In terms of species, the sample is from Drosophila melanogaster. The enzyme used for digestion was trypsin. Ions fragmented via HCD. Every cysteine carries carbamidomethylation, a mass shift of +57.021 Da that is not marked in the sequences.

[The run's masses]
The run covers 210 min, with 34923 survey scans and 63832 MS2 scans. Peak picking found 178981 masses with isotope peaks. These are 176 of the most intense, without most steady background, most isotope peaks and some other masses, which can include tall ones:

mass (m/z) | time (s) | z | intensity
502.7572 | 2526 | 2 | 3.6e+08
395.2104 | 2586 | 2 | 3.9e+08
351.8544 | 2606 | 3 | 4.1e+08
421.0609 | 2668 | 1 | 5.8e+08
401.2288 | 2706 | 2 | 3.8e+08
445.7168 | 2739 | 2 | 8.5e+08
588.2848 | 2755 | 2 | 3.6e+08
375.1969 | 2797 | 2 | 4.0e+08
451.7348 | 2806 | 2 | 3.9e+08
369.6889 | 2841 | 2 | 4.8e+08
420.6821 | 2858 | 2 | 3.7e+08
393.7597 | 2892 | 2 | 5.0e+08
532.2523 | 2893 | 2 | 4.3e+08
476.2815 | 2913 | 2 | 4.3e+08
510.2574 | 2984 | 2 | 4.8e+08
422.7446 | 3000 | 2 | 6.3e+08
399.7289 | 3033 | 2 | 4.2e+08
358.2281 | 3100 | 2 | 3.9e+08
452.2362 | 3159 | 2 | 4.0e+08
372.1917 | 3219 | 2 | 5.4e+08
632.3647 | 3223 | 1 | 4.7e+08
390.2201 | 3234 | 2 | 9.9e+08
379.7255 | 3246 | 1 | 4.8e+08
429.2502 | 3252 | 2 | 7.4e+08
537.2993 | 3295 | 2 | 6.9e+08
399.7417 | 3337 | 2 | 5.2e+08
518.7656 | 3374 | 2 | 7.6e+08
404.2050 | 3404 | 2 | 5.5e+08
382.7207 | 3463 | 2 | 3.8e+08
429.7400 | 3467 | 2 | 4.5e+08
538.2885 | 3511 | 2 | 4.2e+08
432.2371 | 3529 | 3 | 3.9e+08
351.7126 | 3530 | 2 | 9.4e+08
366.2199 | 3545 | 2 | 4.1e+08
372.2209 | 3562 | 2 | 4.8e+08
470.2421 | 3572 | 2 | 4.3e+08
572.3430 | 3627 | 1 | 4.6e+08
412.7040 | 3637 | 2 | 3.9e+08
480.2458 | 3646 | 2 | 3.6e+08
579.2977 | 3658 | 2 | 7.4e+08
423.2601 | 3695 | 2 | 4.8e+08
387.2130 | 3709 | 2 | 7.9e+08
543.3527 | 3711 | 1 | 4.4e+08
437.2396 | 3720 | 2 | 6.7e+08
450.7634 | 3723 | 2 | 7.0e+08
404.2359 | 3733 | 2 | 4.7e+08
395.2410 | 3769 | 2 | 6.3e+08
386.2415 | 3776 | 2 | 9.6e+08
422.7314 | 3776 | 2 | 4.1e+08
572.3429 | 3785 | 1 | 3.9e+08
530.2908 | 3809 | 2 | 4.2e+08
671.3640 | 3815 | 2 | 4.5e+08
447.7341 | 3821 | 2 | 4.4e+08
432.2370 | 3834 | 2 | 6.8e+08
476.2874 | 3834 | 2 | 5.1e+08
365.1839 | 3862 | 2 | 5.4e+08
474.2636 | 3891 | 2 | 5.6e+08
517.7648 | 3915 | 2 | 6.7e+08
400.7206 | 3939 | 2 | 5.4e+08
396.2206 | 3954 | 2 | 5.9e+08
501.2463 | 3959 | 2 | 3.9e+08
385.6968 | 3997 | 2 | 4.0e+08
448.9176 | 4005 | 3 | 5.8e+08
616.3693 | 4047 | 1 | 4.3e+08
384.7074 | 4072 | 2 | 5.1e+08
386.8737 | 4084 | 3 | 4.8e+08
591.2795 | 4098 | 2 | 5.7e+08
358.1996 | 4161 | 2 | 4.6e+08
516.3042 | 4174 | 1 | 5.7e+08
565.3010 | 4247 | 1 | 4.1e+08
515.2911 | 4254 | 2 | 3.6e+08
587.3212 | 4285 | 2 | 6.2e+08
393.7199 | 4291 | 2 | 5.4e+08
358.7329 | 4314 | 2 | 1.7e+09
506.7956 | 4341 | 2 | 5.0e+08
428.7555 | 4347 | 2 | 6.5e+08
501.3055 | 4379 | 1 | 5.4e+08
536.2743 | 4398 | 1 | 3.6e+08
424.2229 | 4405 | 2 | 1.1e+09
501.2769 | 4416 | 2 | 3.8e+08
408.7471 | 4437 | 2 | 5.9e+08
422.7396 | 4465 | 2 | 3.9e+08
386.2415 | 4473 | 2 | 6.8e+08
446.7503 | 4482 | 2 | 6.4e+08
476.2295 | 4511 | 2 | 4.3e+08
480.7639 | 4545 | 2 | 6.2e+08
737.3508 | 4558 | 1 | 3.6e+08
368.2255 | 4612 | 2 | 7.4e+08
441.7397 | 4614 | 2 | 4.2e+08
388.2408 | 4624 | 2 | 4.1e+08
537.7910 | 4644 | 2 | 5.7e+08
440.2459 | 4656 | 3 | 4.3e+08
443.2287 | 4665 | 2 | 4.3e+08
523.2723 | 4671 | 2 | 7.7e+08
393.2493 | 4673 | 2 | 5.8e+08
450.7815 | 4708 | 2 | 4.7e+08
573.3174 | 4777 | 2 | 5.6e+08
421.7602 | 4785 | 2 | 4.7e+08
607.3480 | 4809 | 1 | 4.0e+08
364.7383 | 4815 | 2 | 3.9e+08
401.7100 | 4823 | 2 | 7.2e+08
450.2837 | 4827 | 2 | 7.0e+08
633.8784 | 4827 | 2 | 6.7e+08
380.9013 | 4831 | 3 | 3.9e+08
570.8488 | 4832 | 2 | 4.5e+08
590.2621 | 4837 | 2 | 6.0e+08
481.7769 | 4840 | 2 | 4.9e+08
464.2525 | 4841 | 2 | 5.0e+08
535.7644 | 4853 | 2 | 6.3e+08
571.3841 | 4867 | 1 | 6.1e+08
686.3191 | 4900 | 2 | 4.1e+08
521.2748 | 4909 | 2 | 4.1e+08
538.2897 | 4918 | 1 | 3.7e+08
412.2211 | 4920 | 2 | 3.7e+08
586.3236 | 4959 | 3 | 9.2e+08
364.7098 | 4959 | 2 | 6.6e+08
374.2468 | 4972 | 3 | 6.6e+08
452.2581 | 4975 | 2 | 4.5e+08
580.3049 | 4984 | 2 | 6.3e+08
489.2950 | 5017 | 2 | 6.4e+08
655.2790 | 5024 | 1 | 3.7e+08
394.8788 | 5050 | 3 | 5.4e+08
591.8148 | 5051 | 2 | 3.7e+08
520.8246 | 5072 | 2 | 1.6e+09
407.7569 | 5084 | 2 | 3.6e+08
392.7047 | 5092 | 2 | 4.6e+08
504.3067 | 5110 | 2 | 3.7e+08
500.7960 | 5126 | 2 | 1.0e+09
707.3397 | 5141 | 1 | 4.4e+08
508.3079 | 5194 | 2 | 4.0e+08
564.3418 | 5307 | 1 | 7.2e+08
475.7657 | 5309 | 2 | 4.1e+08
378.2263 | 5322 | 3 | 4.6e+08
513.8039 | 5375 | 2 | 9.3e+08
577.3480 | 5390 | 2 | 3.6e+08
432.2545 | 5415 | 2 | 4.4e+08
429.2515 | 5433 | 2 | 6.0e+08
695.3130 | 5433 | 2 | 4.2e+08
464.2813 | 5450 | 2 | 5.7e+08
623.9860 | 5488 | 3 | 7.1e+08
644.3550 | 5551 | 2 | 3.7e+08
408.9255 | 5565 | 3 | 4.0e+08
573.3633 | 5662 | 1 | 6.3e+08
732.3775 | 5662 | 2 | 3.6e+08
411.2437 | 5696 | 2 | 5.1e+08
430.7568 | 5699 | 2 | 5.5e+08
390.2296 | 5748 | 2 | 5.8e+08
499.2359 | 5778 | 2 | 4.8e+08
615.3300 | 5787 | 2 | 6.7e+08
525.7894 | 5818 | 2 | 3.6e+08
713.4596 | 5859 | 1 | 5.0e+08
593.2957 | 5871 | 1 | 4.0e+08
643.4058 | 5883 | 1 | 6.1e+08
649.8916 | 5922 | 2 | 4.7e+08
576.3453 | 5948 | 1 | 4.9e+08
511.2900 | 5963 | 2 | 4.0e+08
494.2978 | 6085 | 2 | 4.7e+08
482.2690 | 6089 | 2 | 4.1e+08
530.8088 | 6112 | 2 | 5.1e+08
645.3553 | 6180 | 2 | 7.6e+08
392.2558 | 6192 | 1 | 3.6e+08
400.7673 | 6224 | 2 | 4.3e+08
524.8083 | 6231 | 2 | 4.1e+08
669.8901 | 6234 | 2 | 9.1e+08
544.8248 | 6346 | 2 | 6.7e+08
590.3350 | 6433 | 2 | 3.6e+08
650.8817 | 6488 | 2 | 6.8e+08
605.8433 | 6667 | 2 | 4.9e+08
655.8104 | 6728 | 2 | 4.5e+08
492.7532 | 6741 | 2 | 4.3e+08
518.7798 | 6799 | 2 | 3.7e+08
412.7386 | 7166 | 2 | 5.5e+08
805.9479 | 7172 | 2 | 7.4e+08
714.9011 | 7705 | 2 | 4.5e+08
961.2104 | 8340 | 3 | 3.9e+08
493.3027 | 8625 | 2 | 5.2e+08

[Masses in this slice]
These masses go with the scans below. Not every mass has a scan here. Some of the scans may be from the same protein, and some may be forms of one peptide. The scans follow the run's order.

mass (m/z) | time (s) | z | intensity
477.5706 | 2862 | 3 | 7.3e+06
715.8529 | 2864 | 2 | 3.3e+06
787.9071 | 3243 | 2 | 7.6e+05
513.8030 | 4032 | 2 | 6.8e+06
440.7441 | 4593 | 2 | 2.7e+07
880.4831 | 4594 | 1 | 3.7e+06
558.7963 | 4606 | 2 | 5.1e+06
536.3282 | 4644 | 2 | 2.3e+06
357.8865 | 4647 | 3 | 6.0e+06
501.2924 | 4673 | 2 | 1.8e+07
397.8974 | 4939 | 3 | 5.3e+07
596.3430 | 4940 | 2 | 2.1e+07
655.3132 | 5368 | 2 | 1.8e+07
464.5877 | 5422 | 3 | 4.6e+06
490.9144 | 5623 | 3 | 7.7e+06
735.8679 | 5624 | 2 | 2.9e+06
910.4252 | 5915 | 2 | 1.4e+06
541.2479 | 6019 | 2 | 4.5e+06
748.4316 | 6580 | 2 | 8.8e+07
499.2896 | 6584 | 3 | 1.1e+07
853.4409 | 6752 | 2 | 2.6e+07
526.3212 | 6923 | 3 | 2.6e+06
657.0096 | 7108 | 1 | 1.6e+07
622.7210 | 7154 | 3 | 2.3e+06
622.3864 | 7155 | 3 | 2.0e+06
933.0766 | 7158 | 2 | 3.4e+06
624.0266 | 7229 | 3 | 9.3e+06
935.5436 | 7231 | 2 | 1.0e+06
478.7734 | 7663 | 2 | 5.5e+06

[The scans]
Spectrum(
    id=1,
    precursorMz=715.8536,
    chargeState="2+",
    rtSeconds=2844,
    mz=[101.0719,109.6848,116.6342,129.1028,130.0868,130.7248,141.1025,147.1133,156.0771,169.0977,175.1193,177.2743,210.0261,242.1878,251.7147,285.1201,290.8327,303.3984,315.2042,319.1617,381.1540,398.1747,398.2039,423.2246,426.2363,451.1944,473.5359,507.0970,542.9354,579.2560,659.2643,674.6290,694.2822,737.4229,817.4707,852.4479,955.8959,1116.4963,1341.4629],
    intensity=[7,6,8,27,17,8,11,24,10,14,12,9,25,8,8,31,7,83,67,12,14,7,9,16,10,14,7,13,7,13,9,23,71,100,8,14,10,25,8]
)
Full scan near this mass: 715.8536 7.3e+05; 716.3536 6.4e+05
Best candidate: TPDHQDPPVEPAK
Confidence: high, 90%
Other possibilities: nothing close
From: Large ribosomal subunit protein uL30m (mRpL30, Q8SYI9)
Ions assigned:
- y7, 737.42
- b6, 694.28
- y3, 315.20
- y1-H2O, 129.10
- b10, 1116.50
- y1, 147.11
- y1-NH3, 130.09
- int PPVE, 423.22
- b4, 451.19
- int DHQ, 381.15
- y8, 852.45
- int PA, 169.10
- b5, 579.26
- int PA-CO, 141.10
- y4-H2O, 426.24
- Q immonium, 101.07

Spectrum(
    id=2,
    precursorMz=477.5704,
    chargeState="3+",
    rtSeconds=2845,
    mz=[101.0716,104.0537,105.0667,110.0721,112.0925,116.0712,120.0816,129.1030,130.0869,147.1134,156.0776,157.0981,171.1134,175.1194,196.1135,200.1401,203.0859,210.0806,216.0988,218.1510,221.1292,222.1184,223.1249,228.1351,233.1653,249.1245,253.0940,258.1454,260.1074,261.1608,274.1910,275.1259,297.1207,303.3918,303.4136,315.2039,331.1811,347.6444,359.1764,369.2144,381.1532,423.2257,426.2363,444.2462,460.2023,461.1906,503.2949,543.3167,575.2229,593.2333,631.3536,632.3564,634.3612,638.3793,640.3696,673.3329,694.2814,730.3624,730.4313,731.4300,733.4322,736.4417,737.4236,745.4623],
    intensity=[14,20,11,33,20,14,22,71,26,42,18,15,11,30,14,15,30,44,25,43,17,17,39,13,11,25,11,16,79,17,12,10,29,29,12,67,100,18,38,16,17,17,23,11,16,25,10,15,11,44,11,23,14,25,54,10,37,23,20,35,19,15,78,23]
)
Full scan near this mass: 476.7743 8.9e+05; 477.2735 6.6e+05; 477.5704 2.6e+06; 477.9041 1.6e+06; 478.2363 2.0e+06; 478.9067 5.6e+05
The same neutral mass as scan 1, in a different charge state and at about the same time. The peaks in common include scan 1's b6, y1, y3 and y7.
Best candidate: TPDHQDPPVEPAK
Confidence: very high, 99%
Other possibilities: nothing close
From: Large ribosomal subunit protein uL30m (mRpL30, Q8SYI9)
Ions assigned:
- y7, 737.42
- y1-H2O, 129.10
- y3, 315.20
- y6, 640.37
- int PDHQD, 593.23
- y2, 218.15
- y1, 147.11
- b6, 694.28
- H immonium, 110.07
- y1-NH3, 130.09
- y4-H2O, 426.24
- b6²⁺, 347.64
- int DHQ, 381.15
- int PPVE, 423.23
- y7²⁺, 369.21
- y5, 543.32
- y2-H2O, 200.14
- Q immonium, 101.07
- y4, 444.25
- a2, 171.11

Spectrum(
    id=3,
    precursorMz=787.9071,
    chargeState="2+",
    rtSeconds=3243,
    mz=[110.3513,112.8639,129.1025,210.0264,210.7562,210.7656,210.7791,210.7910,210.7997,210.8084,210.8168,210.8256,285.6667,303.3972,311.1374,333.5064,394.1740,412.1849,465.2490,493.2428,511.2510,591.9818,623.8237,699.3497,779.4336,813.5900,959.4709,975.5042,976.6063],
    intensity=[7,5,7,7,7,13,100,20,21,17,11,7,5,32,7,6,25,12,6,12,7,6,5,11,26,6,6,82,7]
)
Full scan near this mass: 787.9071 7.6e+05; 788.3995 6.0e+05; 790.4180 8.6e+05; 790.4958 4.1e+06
Best candidate: NGQKFEGITYYPR isolated at M+2
Confidence: very low, 25%
Other possibilities: N(+0.98)GQKFEGITYYPR isolated at M+1 - very low, 5%
From: Large ribosomal subunit protein uL30m (mRpL30, Q8SYI9), if the peptide is right
Ions assigned, assuming the first:
- b9, 975.50
- y5, 699.35

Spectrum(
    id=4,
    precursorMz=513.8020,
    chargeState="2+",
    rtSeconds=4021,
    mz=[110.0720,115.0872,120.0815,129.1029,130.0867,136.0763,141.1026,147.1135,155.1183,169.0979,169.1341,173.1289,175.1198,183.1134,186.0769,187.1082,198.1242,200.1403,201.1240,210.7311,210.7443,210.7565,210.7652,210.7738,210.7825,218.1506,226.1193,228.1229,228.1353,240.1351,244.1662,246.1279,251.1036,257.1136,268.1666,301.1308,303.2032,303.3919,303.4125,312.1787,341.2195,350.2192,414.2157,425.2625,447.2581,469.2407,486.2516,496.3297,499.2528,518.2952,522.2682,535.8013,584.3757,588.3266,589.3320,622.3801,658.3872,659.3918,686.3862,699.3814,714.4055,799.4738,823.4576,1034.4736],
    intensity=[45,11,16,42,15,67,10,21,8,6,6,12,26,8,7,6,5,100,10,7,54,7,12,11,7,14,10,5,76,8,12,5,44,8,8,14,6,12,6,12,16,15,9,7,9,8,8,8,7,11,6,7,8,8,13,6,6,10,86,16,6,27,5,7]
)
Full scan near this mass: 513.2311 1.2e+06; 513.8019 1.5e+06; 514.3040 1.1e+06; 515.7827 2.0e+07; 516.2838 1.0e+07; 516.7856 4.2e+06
Best candidate: NIIPAATGAAK
Confidence: very high, 99%
Other possibilities: nothing close
From: Glyceraldehyde-3-phosphate dehydrogenase 1 (Gapdh1, P07486)
Ions assigned:
- a2, 200.14
- y8, 686.39
- b2, 228.14
- y1-H2O, 129.10
- y9, 799.47
- y1, 147.11
- b3, 341.22
- y1-NH3, 130.09
- y2, 218.15
- y7, 589.33
- y6, 518.30
- y2-NH3, 201.12
- y5, 447.26
- int PAATGA, 469.24
- int PAA, 240.14

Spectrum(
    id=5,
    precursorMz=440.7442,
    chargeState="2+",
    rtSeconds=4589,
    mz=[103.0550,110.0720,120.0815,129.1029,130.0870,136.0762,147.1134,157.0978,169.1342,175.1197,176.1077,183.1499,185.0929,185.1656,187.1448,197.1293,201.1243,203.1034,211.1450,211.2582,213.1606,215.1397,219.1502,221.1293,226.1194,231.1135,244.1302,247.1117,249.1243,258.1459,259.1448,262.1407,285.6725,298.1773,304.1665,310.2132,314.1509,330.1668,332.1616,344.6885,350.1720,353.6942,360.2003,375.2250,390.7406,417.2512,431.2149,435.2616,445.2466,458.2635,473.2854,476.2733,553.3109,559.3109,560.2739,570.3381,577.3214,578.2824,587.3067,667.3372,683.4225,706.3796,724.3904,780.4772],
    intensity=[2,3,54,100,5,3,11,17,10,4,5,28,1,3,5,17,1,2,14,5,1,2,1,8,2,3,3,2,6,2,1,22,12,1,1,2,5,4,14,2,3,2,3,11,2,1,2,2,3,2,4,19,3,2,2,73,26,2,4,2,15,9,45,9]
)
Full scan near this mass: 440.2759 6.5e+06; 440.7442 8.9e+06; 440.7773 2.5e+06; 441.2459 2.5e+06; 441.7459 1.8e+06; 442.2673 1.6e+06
Best candidate: GVFTTIDK
Confidence: very high, 99%
Other possibilities: nothing close
From: Glyceraldehyde-3-phosphate dehydrogenase 1 (Gapdh1, P07486) (or a close relative)
Ions assigned:
- a2, 129.10
- F immonium, 120.08
- y6, 724.39
- y5, 577.32
- y2, 262.14
- y4, 476.27
- int TI-H2O, 197.13
- b2, 157.10
- int FTT-H2O, 332.16
- y1, 147.11
- y3, 375.23
- y6-H2O, 706.38
- int FT-CO, 221.13
- int FT, 249.12
- int TI-CO, 187.14
- y1-NH3, 130.09
- int TID, 330.17
- int FTT, 350.17
- int FT-H2O, 231.11
- y2-H2O, 244.13
- int TTID, 431.21
- y6-H2O²⁺, 353.69
- int TI, 215.14
- y4-H2O, 458.26
- int TT, 203.10
- y5-H2O, 559.31
- int TT-H2O, 185.09
- b3, 304.17

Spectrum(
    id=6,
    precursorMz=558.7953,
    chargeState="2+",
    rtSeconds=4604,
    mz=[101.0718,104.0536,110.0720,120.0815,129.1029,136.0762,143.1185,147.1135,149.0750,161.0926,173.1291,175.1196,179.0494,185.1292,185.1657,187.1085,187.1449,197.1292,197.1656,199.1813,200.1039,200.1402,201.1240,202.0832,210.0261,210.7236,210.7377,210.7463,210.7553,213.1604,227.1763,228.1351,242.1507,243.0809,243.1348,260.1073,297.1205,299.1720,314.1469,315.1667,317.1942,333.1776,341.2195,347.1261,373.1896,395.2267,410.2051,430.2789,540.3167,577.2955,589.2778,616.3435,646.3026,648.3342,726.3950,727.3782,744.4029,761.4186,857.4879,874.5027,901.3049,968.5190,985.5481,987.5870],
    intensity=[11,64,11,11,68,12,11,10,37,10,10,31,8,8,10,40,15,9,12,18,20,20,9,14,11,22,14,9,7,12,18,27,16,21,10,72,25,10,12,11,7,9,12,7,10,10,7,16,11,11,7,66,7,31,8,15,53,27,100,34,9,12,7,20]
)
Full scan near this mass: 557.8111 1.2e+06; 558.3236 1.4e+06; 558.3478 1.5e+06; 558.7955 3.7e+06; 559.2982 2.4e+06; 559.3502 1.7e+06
Best candidate: MQLQGELAAR
Confidence: very high, 99%
Other possibilities: nothing close
From: Uncharacterized protein, isoform B (Dmel\CG18324, A1Z9M0)
Ions assigned:
- y8, 857.49
- b2, 260.11
- y6, 616.34
- M immonium, 104.05
- y7, 744.40
- y1, 175.12
- b2-NH3, 243.08
- y4, 430.28
- y7-NH3, 727.38
- y9-NH3, 968.52
- Q immonium, 101.07
- int LQG, 299.17
- b3, 373.19
- y7-H2O, 726.40
- y3, 317.19
- y9, 985.55
Looks chimeric with: KLLIAVTSDR (2+, m/z 558.35): y5 577.30, y6 648.33, y7 761.42, y8 874.50, y9 987.59

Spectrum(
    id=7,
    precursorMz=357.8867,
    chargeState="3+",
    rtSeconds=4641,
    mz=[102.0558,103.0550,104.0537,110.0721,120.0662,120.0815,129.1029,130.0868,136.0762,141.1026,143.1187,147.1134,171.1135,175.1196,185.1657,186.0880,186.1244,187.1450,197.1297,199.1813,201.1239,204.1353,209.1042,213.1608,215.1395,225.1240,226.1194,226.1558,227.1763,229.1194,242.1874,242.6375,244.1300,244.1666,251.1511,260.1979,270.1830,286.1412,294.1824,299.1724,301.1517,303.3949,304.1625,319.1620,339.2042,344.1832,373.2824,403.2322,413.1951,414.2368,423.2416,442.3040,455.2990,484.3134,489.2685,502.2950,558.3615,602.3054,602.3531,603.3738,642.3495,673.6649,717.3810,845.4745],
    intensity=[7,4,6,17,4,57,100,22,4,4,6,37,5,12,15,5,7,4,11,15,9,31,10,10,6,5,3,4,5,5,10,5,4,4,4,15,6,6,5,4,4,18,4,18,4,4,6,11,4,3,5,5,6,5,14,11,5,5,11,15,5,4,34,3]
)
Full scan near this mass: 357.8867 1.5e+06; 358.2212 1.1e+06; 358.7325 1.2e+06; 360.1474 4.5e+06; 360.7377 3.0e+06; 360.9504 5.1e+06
Best candidate: ILKDLGLDGK
Confidence: very high, 99%
Other possibilities: nothing close
From: Large ribosomal subunit protein uL30m (mRpL30, Q8SYI9)
Ions assigned:
- y1-H2O, 129.10
- y1, 147.11
- y7, 717.38
- y2, 204.14
- y1-NH3, 130.09
- y3, 319.16
- a2, 199.18
- y5, 489.27
- y6, 602.35
- y2-H2O, 186.12
- int DLG, 286.14
- y8²⁺, 423.24
- b2, 227.18
- y3-H2O, 301.15
- y4-H2O, 414.24
- y8, 845.47

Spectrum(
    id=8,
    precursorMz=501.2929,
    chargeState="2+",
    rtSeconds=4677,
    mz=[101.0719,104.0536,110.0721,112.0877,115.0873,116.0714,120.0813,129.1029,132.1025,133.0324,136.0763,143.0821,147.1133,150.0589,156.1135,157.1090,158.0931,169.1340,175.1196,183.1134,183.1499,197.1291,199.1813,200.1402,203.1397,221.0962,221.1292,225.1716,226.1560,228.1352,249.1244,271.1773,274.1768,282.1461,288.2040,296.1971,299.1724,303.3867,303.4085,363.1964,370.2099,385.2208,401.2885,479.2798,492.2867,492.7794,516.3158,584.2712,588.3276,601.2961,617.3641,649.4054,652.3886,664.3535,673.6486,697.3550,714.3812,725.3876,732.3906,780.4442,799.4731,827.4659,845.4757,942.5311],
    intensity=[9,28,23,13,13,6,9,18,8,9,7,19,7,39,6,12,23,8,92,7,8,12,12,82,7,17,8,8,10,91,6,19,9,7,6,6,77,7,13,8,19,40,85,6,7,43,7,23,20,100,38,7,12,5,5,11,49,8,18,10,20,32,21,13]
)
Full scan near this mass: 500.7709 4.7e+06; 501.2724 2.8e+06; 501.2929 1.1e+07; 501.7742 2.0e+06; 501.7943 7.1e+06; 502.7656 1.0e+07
Best candidate: RLDTDLLR
Confidence: very high, 99%
Other possibilities: nothing close
From: Large ribosomal subunit protein uL30m (mRpL30, Q8SYI9)
Ions assigned:
- b5, 601.30
- y1, 175.12
- y3, 401.29
- b6, 714.38
- precursor-NH3²⁺, 492.78
- b3, 385.22
- y5, 617.36
- b7, 827.47
- y1-NH3, 158.09
- b5-NH3, 584.27
- y7, 845.48
- a7, 799.47
- y2-NH3, 271.18
- y6, 732.39
- R-NH3 immonium, 112.09
- y1-H2O, 157.11
- b6-NH3, 697.36
- precursor-H2O²⁺, 492.29
- y4, 516.32
- y2, 288.20

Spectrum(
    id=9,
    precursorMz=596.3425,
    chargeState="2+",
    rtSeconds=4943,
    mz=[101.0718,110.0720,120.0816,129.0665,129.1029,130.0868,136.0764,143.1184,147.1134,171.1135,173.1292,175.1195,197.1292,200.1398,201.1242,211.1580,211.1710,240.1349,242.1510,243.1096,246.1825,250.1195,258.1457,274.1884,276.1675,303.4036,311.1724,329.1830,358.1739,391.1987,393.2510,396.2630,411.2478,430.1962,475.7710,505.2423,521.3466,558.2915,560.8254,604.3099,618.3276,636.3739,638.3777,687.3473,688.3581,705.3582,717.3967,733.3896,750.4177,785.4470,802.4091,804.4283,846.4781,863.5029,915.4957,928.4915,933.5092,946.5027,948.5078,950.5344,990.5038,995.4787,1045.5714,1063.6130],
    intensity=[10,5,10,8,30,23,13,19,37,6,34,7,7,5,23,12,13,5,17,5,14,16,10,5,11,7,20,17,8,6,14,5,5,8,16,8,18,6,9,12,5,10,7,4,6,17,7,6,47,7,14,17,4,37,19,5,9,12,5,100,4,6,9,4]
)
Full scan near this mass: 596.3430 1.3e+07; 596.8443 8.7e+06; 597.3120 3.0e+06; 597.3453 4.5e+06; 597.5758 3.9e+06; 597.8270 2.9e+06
Best candidate: AGISLNDKFVK
Confidence: very high, 99%
Other possibilities: nothing close
From: Glyceraldehyde-3-phosphate dehydrogenase 1 (Gapdh1, P07486) (or a close relative)
Ions assigned:
- y8, 950.53
- y6, 750.42
- y1, 147.11
- y7, 863.50
- int IS-CO, 173.13
- y1-H2O, 129.10
- y1-NH3, 130.09
- int IS, 201.12
- b4-H2O, 311.17
- int GI-CO, 143.12
- y4, 521.35
- b4, 329.18
- b3, 242.15
- y8²⁺, 475.77
- y3, 393.25
- y2, 246.18
- b9, 946.50
- y5, 636.37
- F immonium, 120.08
- a2, 101.07
- int GIS, 258.15
- b10, 1045.57
- y10²⁺, 560.83
- y8-NH3, 933.51
- b2, 129.07
- int NDKF, 505.24
- int SLND, 430.20
- int NDK, 358.17
- int GI, 171.11
- int DKF, 391.20
- y6-NH3, 733.39
- b9-H2O, 928.49
- int GIS-H2O, 240.13
- y7-NH3, 846.48
- y9, 1063.61

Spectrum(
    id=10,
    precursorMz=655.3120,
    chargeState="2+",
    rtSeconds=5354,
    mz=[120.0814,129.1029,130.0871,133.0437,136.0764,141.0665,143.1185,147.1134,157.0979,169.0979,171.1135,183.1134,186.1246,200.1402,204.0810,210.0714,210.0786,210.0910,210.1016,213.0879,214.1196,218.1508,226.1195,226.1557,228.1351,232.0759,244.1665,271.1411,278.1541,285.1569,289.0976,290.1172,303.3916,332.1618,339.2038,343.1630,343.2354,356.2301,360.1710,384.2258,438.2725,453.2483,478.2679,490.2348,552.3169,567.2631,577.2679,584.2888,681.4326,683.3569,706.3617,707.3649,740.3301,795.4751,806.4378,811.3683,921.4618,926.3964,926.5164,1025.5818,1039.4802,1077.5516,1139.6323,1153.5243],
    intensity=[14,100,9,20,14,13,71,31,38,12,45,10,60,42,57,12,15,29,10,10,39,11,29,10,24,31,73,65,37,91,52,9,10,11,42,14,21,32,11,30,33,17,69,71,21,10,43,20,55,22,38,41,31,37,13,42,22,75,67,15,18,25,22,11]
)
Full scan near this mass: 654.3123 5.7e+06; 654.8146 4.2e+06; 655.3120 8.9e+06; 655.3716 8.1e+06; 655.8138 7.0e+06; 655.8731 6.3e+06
Best candidate: GVNLDAYSPDMK
Confidence: very high, 99%
Other possibilities: nothing close
From: Glyceraldehyde-3-phosphate dehydrogenase 1 (Gapdh1, P07486)
Ions assigned:
- a2, 129.10
- y8, 926.40
- y4, 490.23
- b3, 271.14
- y5, 577.27
- y7, 811.37
- b2, 157.10
- y2, 278.15
- a4, 356.23
- y1, 147.11
- y6, 740.33
- b4, 384.23
- y9, 1039.48
- int NLD, 343.16
- Y immonium, 136.08
- y10, 1153.52
- y1-NH3, 130.09

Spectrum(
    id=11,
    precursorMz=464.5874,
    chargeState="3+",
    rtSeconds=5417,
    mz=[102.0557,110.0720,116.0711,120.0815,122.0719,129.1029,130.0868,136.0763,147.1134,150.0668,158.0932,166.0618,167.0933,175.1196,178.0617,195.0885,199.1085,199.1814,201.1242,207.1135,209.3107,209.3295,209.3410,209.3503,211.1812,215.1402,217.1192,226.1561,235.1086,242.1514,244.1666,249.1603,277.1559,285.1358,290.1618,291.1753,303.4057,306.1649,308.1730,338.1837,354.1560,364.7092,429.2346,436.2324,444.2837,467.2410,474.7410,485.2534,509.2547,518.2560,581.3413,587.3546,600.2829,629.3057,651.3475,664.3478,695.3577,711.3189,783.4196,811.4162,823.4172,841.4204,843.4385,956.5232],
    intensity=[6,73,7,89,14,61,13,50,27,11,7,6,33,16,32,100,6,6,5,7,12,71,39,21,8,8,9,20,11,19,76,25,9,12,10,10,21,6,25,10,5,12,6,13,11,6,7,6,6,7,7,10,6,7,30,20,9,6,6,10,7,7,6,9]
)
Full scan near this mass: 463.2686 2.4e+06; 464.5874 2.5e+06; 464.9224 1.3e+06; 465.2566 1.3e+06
Best candidate: GHLQLDFHSIPK
Confidence: very high, 99%
Other possibilities: nothing close
From: IP17567p (A1A748)
Ions assigned:
- b2, 195.09
- F immonium, 120.08
- y2, 244.17
- H immonium, 110.07
- y1-H2O, 129.10
- a2, 167.09
- y1, 147.11
- b3, 308.17
- y2-H2O, 226.16
- b6, 664.35
- int LQ, 242.15
- y1-NH3, 130.09
- b4, 436.23
- y6²⁺, 364.71
- int FH, 285.14
- y4, 444.28
- y5²⁺, 291.18
- b3-H2O, 290.16
- b7, 811.42
- int HSI, 338.18
- y8, 956.52
- y5, 581.34
- b9²⁺, 518.26
- b8²⁺, 474.74
- a7, 783.42
- b9-H2O²⁺, 509.25
- y7, 843.44
- int FHSI, 485.25
- int SI, 201.12

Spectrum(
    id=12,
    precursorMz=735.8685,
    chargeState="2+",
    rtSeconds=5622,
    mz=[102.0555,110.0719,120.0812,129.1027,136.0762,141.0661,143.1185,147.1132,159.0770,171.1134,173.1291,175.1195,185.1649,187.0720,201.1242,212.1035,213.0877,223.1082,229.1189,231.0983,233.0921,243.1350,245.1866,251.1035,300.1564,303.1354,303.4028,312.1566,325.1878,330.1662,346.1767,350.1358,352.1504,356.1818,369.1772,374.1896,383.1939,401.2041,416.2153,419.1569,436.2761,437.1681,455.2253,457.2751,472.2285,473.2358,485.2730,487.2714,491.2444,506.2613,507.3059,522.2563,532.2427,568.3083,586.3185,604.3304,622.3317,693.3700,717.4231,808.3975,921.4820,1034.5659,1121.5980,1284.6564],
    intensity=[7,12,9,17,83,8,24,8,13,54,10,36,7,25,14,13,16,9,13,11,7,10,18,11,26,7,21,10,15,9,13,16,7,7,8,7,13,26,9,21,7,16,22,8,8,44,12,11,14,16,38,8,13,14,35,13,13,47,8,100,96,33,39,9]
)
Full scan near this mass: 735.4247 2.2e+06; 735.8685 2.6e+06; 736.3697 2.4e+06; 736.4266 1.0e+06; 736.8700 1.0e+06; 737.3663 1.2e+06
Best candidate: GEYSLIDADGFKR
Confidence: very high, 99%
Other possibilities: nothing close
From: Ccp84Ae (Ccp84Ae, O97062)
Ions assigned:
- y7, 808.40
- y8, 921.48
- Y immonium, 136.08
- y6, 693.37
- y10, 1121.60
- y4, 507.31
- y1, 175.12
- y9, 1034.57
- int IDA, 300.16
- b2, 187.07
- b4-H2O, 419.16
- b4, 437.17
- b3, 350.14
- int SL, 201.12
- a2, 159.08
- b5-H2O, 532.24
- int ID, 229.12
- y5, 622.33
- int YS, 251.10
- int SL-CO, 173.13
- int YS-CO, 223.11
- y11, 1284.66
- F immonium, 120.08
- E immonium, 102.06
- int YS-H2O, 233.09

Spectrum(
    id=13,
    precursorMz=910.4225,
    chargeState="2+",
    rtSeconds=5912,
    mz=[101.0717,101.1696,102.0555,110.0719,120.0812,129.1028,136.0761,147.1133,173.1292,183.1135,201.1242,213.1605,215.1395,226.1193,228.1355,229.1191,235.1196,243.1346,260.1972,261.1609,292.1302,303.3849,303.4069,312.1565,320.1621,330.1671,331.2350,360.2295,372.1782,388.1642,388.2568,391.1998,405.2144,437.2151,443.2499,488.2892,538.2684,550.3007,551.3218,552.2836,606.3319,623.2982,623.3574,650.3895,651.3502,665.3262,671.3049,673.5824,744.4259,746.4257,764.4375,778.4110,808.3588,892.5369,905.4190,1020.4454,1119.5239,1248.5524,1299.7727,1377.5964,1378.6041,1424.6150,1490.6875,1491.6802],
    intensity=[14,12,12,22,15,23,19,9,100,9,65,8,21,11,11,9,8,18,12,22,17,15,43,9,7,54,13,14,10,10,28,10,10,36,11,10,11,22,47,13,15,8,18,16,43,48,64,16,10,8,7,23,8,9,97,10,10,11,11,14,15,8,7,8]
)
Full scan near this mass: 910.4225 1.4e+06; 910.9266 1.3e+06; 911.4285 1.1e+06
Best candidate: TVELEEVDPHPQYTY
Confidence: very high, 99%
Other possibilities: nothing close
From: Ccp84Ae (Ccp84Ae, O97062)
Ions assigned:
- a2, 173.13
- y7, 905.42
- b2, 201.12
- y5, 671.30
- b3, 330.17
- H immonium, 110.07
- Y immonium, 136.08
- y11 isotope, 1378.60
- Q immonium, 101.07
- y11, 1377.60
- E immonium, 102.06
- b4, 443.25
- y10, 1248.55
- int ELE, 372.18
- y9, 1119.52
- y8, 1020.45
- b2-H2O, 183.11
- b3-H2O, 312.16
- int PHPQY, 623.30
- y12 isotope, 1491.68
- y6, 808.36
- y12, 1490.69

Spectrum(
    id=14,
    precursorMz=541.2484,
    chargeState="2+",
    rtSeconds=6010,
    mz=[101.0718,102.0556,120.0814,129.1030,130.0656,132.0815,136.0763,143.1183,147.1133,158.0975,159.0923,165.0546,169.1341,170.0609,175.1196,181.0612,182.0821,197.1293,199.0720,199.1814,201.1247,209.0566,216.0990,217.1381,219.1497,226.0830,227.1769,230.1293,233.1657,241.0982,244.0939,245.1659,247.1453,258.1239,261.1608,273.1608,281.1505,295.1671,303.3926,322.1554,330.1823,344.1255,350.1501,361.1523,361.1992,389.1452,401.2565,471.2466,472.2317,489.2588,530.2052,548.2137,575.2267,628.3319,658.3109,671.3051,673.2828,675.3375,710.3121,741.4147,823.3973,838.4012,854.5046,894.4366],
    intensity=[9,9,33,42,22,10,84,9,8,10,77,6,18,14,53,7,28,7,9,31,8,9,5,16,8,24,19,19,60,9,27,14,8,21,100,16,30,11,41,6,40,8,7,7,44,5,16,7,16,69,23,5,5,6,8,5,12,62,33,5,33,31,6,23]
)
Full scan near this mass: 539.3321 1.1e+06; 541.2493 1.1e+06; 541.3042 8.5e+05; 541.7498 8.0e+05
Best candidate: ENYWQWR
Confidence: very high, 99%
Other possibilities: nothing close
From: IP17567p (A1A748)
Ions assigned:
- Y immonium, 136.08
- W immonium, 159.09
- y3, 489.26
- y4, 675.34
- y1, 175.12
- y2, 361.20
- y5, 838.40
- b2, 244.09
- b2-H2O, 226.08
- y3-NH3, 472.23
- a1, 102.06
- Q immonium, 101.07
- y4-NH3, 658.31
- y3-H2O, 471.25
- b4-H2O, 575.23
- b3-H2O, 389.15
- a2, 216.10

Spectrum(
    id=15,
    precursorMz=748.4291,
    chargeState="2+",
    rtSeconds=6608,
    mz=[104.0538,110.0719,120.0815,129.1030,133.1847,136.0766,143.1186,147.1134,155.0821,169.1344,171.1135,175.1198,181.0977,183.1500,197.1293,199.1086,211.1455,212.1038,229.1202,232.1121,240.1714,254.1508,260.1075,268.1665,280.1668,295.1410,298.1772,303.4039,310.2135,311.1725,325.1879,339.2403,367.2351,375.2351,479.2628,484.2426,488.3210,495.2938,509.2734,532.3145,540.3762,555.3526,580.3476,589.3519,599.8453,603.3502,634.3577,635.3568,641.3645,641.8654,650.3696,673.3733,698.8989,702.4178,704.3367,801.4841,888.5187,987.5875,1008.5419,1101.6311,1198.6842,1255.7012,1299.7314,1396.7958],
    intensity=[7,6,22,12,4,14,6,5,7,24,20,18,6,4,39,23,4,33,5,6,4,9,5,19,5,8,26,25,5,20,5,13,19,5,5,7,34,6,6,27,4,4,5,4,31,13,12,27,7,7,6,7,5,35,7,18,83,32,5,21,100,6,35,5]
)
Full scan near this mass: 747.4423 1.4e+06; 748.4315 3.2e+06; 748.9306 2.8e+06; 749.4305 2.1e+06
Best candidate: VPTPNVSVVDLTVR
Confidence: very high, 99%
Other possibilities: nothing close
From: Glyceraldehyde-3-phosphate dehydrogenase 1 (Gapdh1, P07486) (or a close relative)
Ions assigned:
- y11, 1198.68
- y8, 888.52
- b2, 197.13
- y12, 1299.73
- y6, 702.42
- y4, 488.32
- int PN, 212.10
- y9, 987.59
- y11²⁺, 599.85
- b3, 298.18
- a2, 169.13
- int PT, 199.11
- y10, 1101.63
- int PT-CO, 171.11
- int PNV, 311.17
- y1, 175.12
- y7, 801.48
- y5, 603.35
- y12-H2O²⁺ isotope, 641.87
- y12-H2O²⁺, 641.36
- int PT-H2O, 181.10
- b5, 509.27
- y12²⁺, 650.37
- y13, 1396.80
- y3, 375.24
- b10, 1008.54
- b3-H2O, 280.17
- y13²⁺, 698.90
- int DL, 229.12

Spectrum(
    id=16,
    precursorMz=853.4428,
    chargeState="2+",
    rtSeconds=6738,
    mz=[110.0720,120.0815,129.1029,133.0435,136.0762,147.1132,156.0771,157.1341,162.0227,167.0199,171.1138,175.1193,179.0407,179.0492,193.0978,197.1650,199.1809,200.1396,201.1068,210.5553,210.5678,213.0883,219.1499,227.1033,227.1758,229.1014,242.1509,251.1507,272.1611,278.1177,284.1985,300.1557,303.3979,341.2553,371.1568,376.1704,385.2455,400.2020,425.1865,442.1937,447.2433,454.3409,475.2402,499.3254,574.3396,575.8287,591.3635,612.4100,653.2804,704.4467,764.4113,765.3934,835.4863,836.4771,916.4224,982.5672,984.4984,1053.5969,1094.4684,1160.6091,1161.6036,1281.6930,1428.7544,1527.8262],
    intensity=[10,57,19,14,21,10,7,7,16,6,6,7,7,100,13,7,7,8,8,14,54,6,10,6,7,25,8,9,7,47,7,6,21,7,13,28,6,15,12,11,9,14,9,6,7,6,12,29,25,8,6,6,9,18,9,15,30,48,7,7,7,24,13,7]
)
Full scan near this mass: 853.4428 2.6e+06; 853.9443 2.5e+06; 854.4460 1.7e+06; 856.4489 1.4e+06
Best candidate: KVIISAPSADAPMFVC
Confidence: very high, 99%
Other possibilities: nothing close
From: Glyceraldehyde-3-phosphate dehydrogenase 1 (Gapdh1, P07486) (or a close relative)
Ions assigned:
- y1, 179.05
- F immonium, 120.08
- b11, 1053.60
- y2, 278.12
- b6, 612.41
- int PMF, 376.17
- y5, 653.28
- int PM, 229.10
- b13, 1281.69
- b10, 982.57
- b4, 454.34
- C(cam) immonium, 133.04
- int PSAD, 371.16
- b14, 1428.75
- y3, 425.19
- int PSADA, 442.19
- int PMFV, 475.24
- int PM-CO, 201.11
- b3, 341.26
- int II, 227.18
- int ISA, 272.16
- y10, 1094.47
- int II-CO, 199.18
- b15, 1527.83
- b12²⁺, 575.83
- int IISA, 385.25
- b15²⁺, 764.41

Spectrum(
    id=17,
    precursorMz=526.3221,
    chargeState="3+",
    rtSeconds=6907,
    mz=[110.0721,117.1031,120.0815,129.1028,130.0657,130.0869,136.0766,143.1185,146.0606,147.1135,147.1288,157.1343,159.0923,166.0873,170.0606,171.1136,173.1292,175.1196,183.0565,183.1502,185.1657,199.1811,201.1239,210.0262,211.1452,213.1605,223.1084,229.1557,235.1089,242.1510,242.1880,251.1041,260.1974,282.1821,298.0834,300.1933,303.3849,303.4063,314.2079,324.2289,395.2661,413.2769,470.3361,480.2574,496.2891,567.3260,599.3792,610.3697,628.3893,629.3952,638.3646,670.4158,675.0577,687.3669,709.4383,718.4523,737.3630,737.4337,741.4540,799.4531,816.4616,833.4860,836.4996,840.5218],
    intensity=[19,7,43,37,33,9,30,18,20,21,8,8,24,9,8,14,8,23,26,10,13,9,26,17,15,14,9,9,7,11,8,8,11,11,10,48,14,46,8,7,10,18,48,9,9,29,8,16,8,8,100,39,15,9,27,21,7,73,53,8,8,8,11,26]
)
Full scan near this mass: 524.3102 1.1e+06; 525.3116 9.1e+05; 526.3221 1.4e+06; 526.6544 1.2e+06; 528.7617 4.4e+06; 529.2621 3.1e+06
Best candidate: REPLAAVVAAEPLLK
Confidence: very high, 99%
Other possibilities: nothing close
From: Ccp84Ae (Ccp84Ae, O97062)
Ions assigned:
- b6, 638.36
- b7, 737.43
- y7, 741.45
- y4, 470.34
- y5²⁺, 300.19
- y6, 670.42
- y1-H2O, 129.10
- b5, 567.33
- a7, 709.44
- y8, 840.52
- y1, 147.11
- a6, 610.37
- int PLA, 282.18
- b8, 836.50
- y2, 260.20
- int AAV, 242.15
- b4, 496.29
- y1-NH3, 130.09
- y5, 599.38
- y2-H2O, 242.19
- int PLL, 324.23

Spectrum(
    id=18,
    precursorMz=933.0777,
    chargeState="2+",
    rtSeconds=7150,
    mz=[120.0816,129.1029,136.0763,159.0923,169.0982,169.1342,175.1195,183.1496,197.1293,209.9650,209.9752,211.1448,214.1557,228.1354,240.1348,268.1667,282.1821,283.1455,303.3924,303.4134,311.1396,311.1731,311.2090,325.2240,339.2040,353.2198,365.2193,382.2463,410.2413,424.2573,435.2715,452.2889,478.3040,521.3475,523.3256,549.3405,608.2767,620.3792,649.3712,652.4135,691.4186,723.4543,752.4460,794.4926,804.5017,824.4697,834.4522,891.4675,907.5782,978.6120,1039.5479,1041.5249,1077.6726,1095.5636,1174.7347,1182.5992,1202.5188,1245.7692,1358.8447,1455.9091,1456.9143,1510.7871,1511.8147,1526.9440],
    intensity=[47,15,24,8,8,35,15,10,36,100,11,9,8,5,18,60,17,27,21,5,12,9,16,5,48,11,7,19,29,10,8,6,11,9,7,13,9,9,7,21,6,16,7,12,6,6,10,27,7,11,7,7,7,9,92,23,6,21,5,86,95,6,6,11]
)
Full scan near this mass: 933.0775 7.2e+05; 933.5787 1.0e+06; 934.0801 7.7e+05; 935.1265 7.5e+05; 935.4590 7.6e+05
Best candidate: AAPVAPIAPVALAAPAPIVR
Confidence: very high, 99%
Other possibilities: nothing close
From: Ccp84Ae (Ccp84Ae, O97062)
Ions assigned:
- y15 isotope, 1456.91
- y12, 1174.73
- y15, 1455.91
- int APV, 268.17
- b4, 339.20
- b5, 410.24
- y13, 1245.77
- y6, 652.41
- a5, 382.25
- b3, 240.13
- int API, 282.18
- a4, 311.21
- y7, 723.45
- y1, 175.12
- int PVAPIA, 549.34
- y8, 794.49
- int APIA, 353.22
- y10, 978.61
- y16, 1526.94
- int PVAPI, 478.30
- int AAPA, 311.17
- b7, 620.38
- int PVAP, 365.22
- y9, 907.58
- int PVALAA, 523.33
- y11, 1077.67
- int PVALA, 452.29
- b8, 691.42
- y14, 1358.84

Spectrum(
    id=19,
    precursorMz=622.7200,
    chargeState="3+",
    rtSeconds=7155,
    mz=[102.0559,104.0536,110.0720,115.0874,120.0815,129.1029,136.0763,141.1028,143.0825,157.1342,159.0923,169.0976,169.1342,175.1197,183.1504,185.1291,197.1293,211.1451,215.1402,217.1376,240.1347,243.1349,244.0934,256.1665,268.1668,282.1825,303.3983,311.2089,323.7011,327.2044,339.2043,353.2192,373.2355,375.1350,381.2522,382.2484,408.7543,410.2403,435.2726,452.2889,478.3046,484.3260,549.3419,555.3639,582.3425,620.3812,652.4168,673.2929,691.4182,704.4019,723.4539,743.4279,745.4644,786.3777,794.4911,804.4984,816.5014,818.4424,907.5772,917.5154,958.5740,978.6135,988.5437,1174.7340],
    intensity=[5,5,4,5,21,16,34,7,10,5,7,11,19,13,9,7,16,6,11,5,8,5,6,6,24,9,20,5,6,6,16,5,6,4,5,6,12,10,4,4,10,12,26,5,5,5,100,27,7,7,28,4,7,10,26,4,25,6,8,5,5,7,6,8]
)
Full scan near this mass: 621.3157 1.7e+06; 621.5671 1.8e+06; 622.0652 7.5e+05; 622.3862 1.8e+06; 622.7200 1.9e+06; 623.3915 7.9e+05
Best candidate: AAPVAPIAPVALAAPAPIVR isolated at M+1
Confidence: very high, 99%
Other possibilities: nothing close
From: Ccp84Ae (Ccp84Ae, O97062)
Ions assigned:
- y6, 652.42
- y7, 723.45
- int PVAPIA, 549.34
- y8, 794.49
- int APV, 268.17
- b4, 339.20
- y1, 175.12
- y4, 484.33
- b5, 410.24
- b2, 143.08
- int PVAPI, 478.30
- int API, 282.18
- y12, 1174.73
- b3, 240.13
- y9, 907.58
- y10, 978.61
- b8, 691.42
- int ALAA, 327.20
- int ALA, 256.17
- a5, 382.25
- y5, 555.36
- a2, 115.09
- int VAPI, 381.25
- a4, 311.21
- b11, 958.57
- b7, 620.38
- int APIA, 353.22
- int PVALA, 452.29

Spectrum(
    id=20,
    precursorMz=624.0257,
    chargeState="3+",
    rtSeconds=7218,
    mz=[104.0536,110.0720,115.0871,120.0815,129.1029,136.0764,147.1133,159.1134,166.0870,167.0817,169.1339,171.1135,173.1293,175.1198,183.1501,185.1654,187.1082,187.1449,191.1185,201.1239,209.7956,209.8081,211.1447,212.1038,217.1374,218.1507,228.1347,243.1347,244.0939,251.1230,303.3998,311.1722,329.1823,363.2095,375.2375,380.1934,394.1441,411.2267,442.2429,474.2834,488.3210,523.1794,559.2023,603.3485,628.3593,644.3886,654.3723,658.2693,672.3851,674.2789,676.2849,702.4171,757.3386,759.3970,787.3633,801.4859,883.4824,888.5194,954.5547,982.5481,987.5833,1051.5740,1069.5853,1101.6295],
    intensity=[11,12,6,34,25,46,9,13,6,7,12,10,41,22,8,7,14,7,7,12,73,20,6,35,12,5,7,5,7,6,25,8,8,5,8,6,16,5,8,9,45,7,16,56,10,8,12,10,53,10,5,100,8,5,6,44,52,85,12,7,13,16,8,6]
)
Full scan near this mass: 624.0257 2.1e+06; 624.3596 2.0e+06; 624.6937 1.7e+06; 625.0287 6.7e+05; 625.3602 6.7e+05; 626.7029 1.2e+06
Against scan 15, the neutral mass is about 374.21 Da heavier. Recurring here: that scan's y3, y4, y5, y6, y7, y8, y9 and y10. Moved by the same mass: that scan's b3 to 672.39 (b6 here), b5 to 883.48 (b8 here).
Best candidate: AFRVPTPNVSVVDLTVR
Confidence: very high, 99%
Other possibilities: nothing close
From: Glyceraldehyde-3-phosphate dehydrogenase 1 (Gapdh1, P07486) (or a close relative)
Ions assigned:
- y6, 702.42
- y8, 888.52
- y5, 603.35
- b6, 672.39
- b8, 883.48
- y4, 488.32
- y7, 801.49
- int TV-CO, 173.13
- int PN, 212.10
- F immonium, 120.08
- y1, 175.12
- b10-H2O, 1051.57
- int VS, 187.11
- y9, 987.58
- int VS-CO, 159.11
- b6-H2O, 654.37
- a9, 954.55
- int TV, 201.12
- b4, 474.28
- b8²⁺, 442.24
- int PNV, 311.17
- a6, 644.39
- b10, 1069.59
- y3, 375.24
- a2, 191.12
- b9, 982.55
- y10, 1101.63

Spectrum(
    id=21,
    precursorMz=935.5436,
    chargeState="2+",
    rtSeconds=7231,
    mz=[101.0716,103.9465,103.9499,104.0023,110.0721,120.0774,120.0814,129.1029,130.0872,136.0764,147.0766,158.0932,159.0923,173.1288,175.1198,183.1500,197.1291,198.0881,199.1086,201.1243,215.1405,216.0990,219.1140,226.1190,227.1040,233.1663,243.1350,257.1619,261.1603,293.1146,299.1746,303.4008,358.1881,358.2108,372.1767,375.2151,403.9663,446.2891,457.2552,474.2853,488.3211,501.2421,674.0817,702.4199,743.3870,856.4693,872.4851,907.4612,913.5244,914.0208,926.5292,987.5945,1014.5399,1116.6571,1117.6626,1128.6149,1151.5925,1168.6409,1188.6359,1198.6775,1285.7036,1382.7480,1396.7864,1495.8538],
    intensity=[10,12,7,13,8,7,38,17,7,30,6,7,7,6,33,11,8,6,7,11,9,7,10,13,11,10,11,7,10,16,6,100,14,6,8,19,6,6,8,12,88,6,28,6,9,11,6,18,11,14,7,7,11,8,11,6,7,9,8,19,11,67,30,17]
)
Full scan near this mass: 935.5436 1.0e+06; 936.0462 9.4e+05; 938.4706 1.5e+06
The same neutral mass as scan 20, at another charge and at about the same time. Recurring here: that scan's b4, y1, y4, y6 and y9.
Best candidate: AFRVPTPNVSVVDLTVR
Confidence: high, 90%
Other possibilities: nothing close
From: Glyceraldehyde-3-phosphate dehydrogenase 1 (Gapdh1, P07486) (or a close relative)
Ions assigned:
- y4, 488.32
- b13, 1382.75
- F immonium, 120.08
- y1, 175.12
- y13, 1396.79
- y11, 1198.68
- b3, 375.22
- b3-NH3, 358.19
- b4, 474.29
- int TV, 201.12
- b2, 219.11
- int LT, 215.14
- b11, 1168.64
- int VP, 197.13
- b4-NH3, 457.26
- int PT, 199.11
- precursor-H2O²⁺, 926.53
- y2-NH3, 257.16
- y1-NH3, 158.09
- y9, 987.59
- int TV-CO, 173.13
- a4, 446.29
- y6, 702.42
- y3-NH3, 358.21

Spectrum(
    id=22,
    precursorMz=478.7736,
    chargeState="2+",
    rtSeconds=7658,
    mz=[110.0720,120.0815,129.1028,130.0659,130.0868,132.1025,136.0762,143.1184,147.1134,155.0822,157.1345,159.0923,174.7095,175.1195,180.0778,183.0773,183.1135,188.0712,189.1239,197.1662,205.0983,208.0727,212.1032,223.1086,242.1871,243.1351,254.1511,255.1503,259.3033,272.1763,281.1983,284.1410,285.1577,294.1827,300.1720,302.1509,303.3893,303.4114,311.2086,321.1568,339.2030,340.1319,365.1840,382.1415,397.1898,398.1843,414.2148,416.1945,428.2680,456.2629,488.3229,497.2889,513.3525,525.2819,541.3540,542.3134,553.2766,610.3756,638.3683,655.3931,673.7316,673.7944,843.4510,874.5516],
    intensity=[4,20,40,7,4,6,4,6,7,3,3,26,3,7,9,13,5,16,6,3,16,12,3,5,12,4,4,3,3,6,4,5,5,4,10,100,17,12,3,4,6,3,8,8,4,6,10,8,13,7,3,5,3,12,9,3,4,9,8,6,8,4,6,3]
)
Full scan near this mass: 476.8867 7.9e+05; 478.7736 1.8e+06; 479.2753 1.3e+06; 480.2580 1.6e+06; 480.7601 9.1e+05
Best candidate: LKWLNPW
Confidence: very high, 99%
Other possibilities: nothing close
From: Large ribosomal subunit protein uL30m (mRpL30, Q8SYI9)
Ions assigned:
- y2, 302.15
- W immonium, 159.09
- y1, 205.10
- b3, 428.27
- b2, 242.19
- int WLN, 414.21
- b4, 541.35
- y3, 416.19
- b5-NH3, 638.37
- y6, 843.45
- b5, 655.39
- y3-H2O, 398.18
- y2-H2O, 284.14
- int KWLN, 542.31

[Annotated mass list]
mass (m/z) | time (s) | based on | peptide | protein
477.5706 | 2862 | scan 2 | TPDHQDPPVEPAK | mRpL30
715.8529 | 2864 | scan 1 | TPDHQDPPVEPAK | mRpL30
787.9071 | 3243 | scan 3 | NGQKFEGITYYPR isolated at M+2 (only a guess) | mRpL30, if the peptide is right
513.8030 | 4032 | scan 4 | NIIPAATGAAK | Gapdh1
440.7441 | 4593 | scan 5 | GVFTTIDK | Gapdh1 (or a close relative)
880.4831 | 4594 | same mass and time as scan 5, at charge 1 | GVFTTIDK | Gapdh1 (or a close relative)
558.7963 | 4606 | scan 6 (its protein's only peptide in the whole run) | MQLQGELAAR | Uncharacterized protein, isoform B (A1Z9M0) (rests on one peptide)
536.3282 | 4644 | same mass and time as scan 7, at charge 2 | ILKDLGLDGK | mRpL30
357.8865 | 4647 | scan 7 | ILKDLGLDGK | mRpL30
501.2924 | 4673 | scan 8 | RLDTDLLR | mRpL30
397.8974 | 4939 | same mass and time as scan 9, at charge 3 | AGISLNDKFVK | Gapdh1 (or a close relative)
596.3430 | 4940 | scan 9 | AGISLNDKFVK | Gapdh1 (or a close relative)
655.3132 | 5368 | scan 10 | GVNLDAYSPDMK | Gapdh1
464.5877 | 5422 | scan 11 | GHLQLDFHSIPK | IP17567p (A1A748)
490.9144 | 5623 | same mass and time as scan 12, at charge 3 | GEYSLIDADGFKR | Ccp84Ae
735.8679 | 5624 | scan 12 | GEYSLIDADGFKR | Ccp84Ae
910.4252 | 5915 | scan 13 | TVELEEVDPHPQYTY | Ccp84Ae
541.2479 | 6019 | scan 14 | ENYWQWR | IP17567p (A1A748)
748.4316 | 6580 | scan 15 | VPTPNVSVVDLTVR | Gapdh1 (or a close relative)
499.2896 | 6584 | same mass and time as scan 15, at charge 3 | VPTPNVSVVDLTVR | Gapdh1 (or a close relative)
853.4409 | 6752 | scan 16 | KVIISAPSADAPMFVC | Gapdh1 (or a close relative)
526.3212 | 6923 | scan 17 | REPLAAVVAAEPLLK | Ccp84Ae
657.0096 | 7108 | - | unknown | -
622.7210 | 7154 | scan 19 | AAPVAPIAPVALAAPAPIVR isolated at M+1 | Ccp84Ae
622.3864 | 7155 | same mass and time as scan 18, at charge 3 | AAPVAPIAPVALAAPAPIVR | Ccp84Ae
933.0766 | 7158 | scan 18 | AAPVAPIAPVALAAPAPIVR | Ccp84Ae
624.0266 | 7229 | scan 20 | AFRVPTPNVSVVDLTVR | Gapdh1 (or a close relative)
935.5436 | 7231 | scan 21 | AFRVPTPNVSVVDLTVR | Gapdh1 (or a close relative)
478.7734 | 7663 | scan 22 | LKWLNPW | mRpL30

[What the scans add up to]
- Scans 1, 2, 7, 8 and 22: 4 peptides of Large ribosomal subunit protein uL30m (mRpL30, Q8SYI9). These scans cover residues 44-56, 76-85, 162-169 and 174-180 of its 180 residues. Scan 3 may belong here too.
- Scans 4, 5, 9, 10, 15, 16, 20 and 21: 7 peptides of Glyceraldehyde-3-phosphate dehydrogenase 1 (Gapdh1, P07486). These scans cover residues 97-104, 115-142, 202-212, 229-245 and 296-306 of its 332 residues. 5 of the peptides could also come from a close relative.
- Scans 11 and 14: 2 peptides of IP17567p (A1A748). These scans cover residues 5-16 and 21-27 of its 88 residues.
- Scans 12, 13, 17, 18 and 19: 4 peptides of Ccp84Ae (Ccp84Ae, O97062). These scans cover residues 39-53, 79-91, 109-123 and 131-150 of its 208 residues.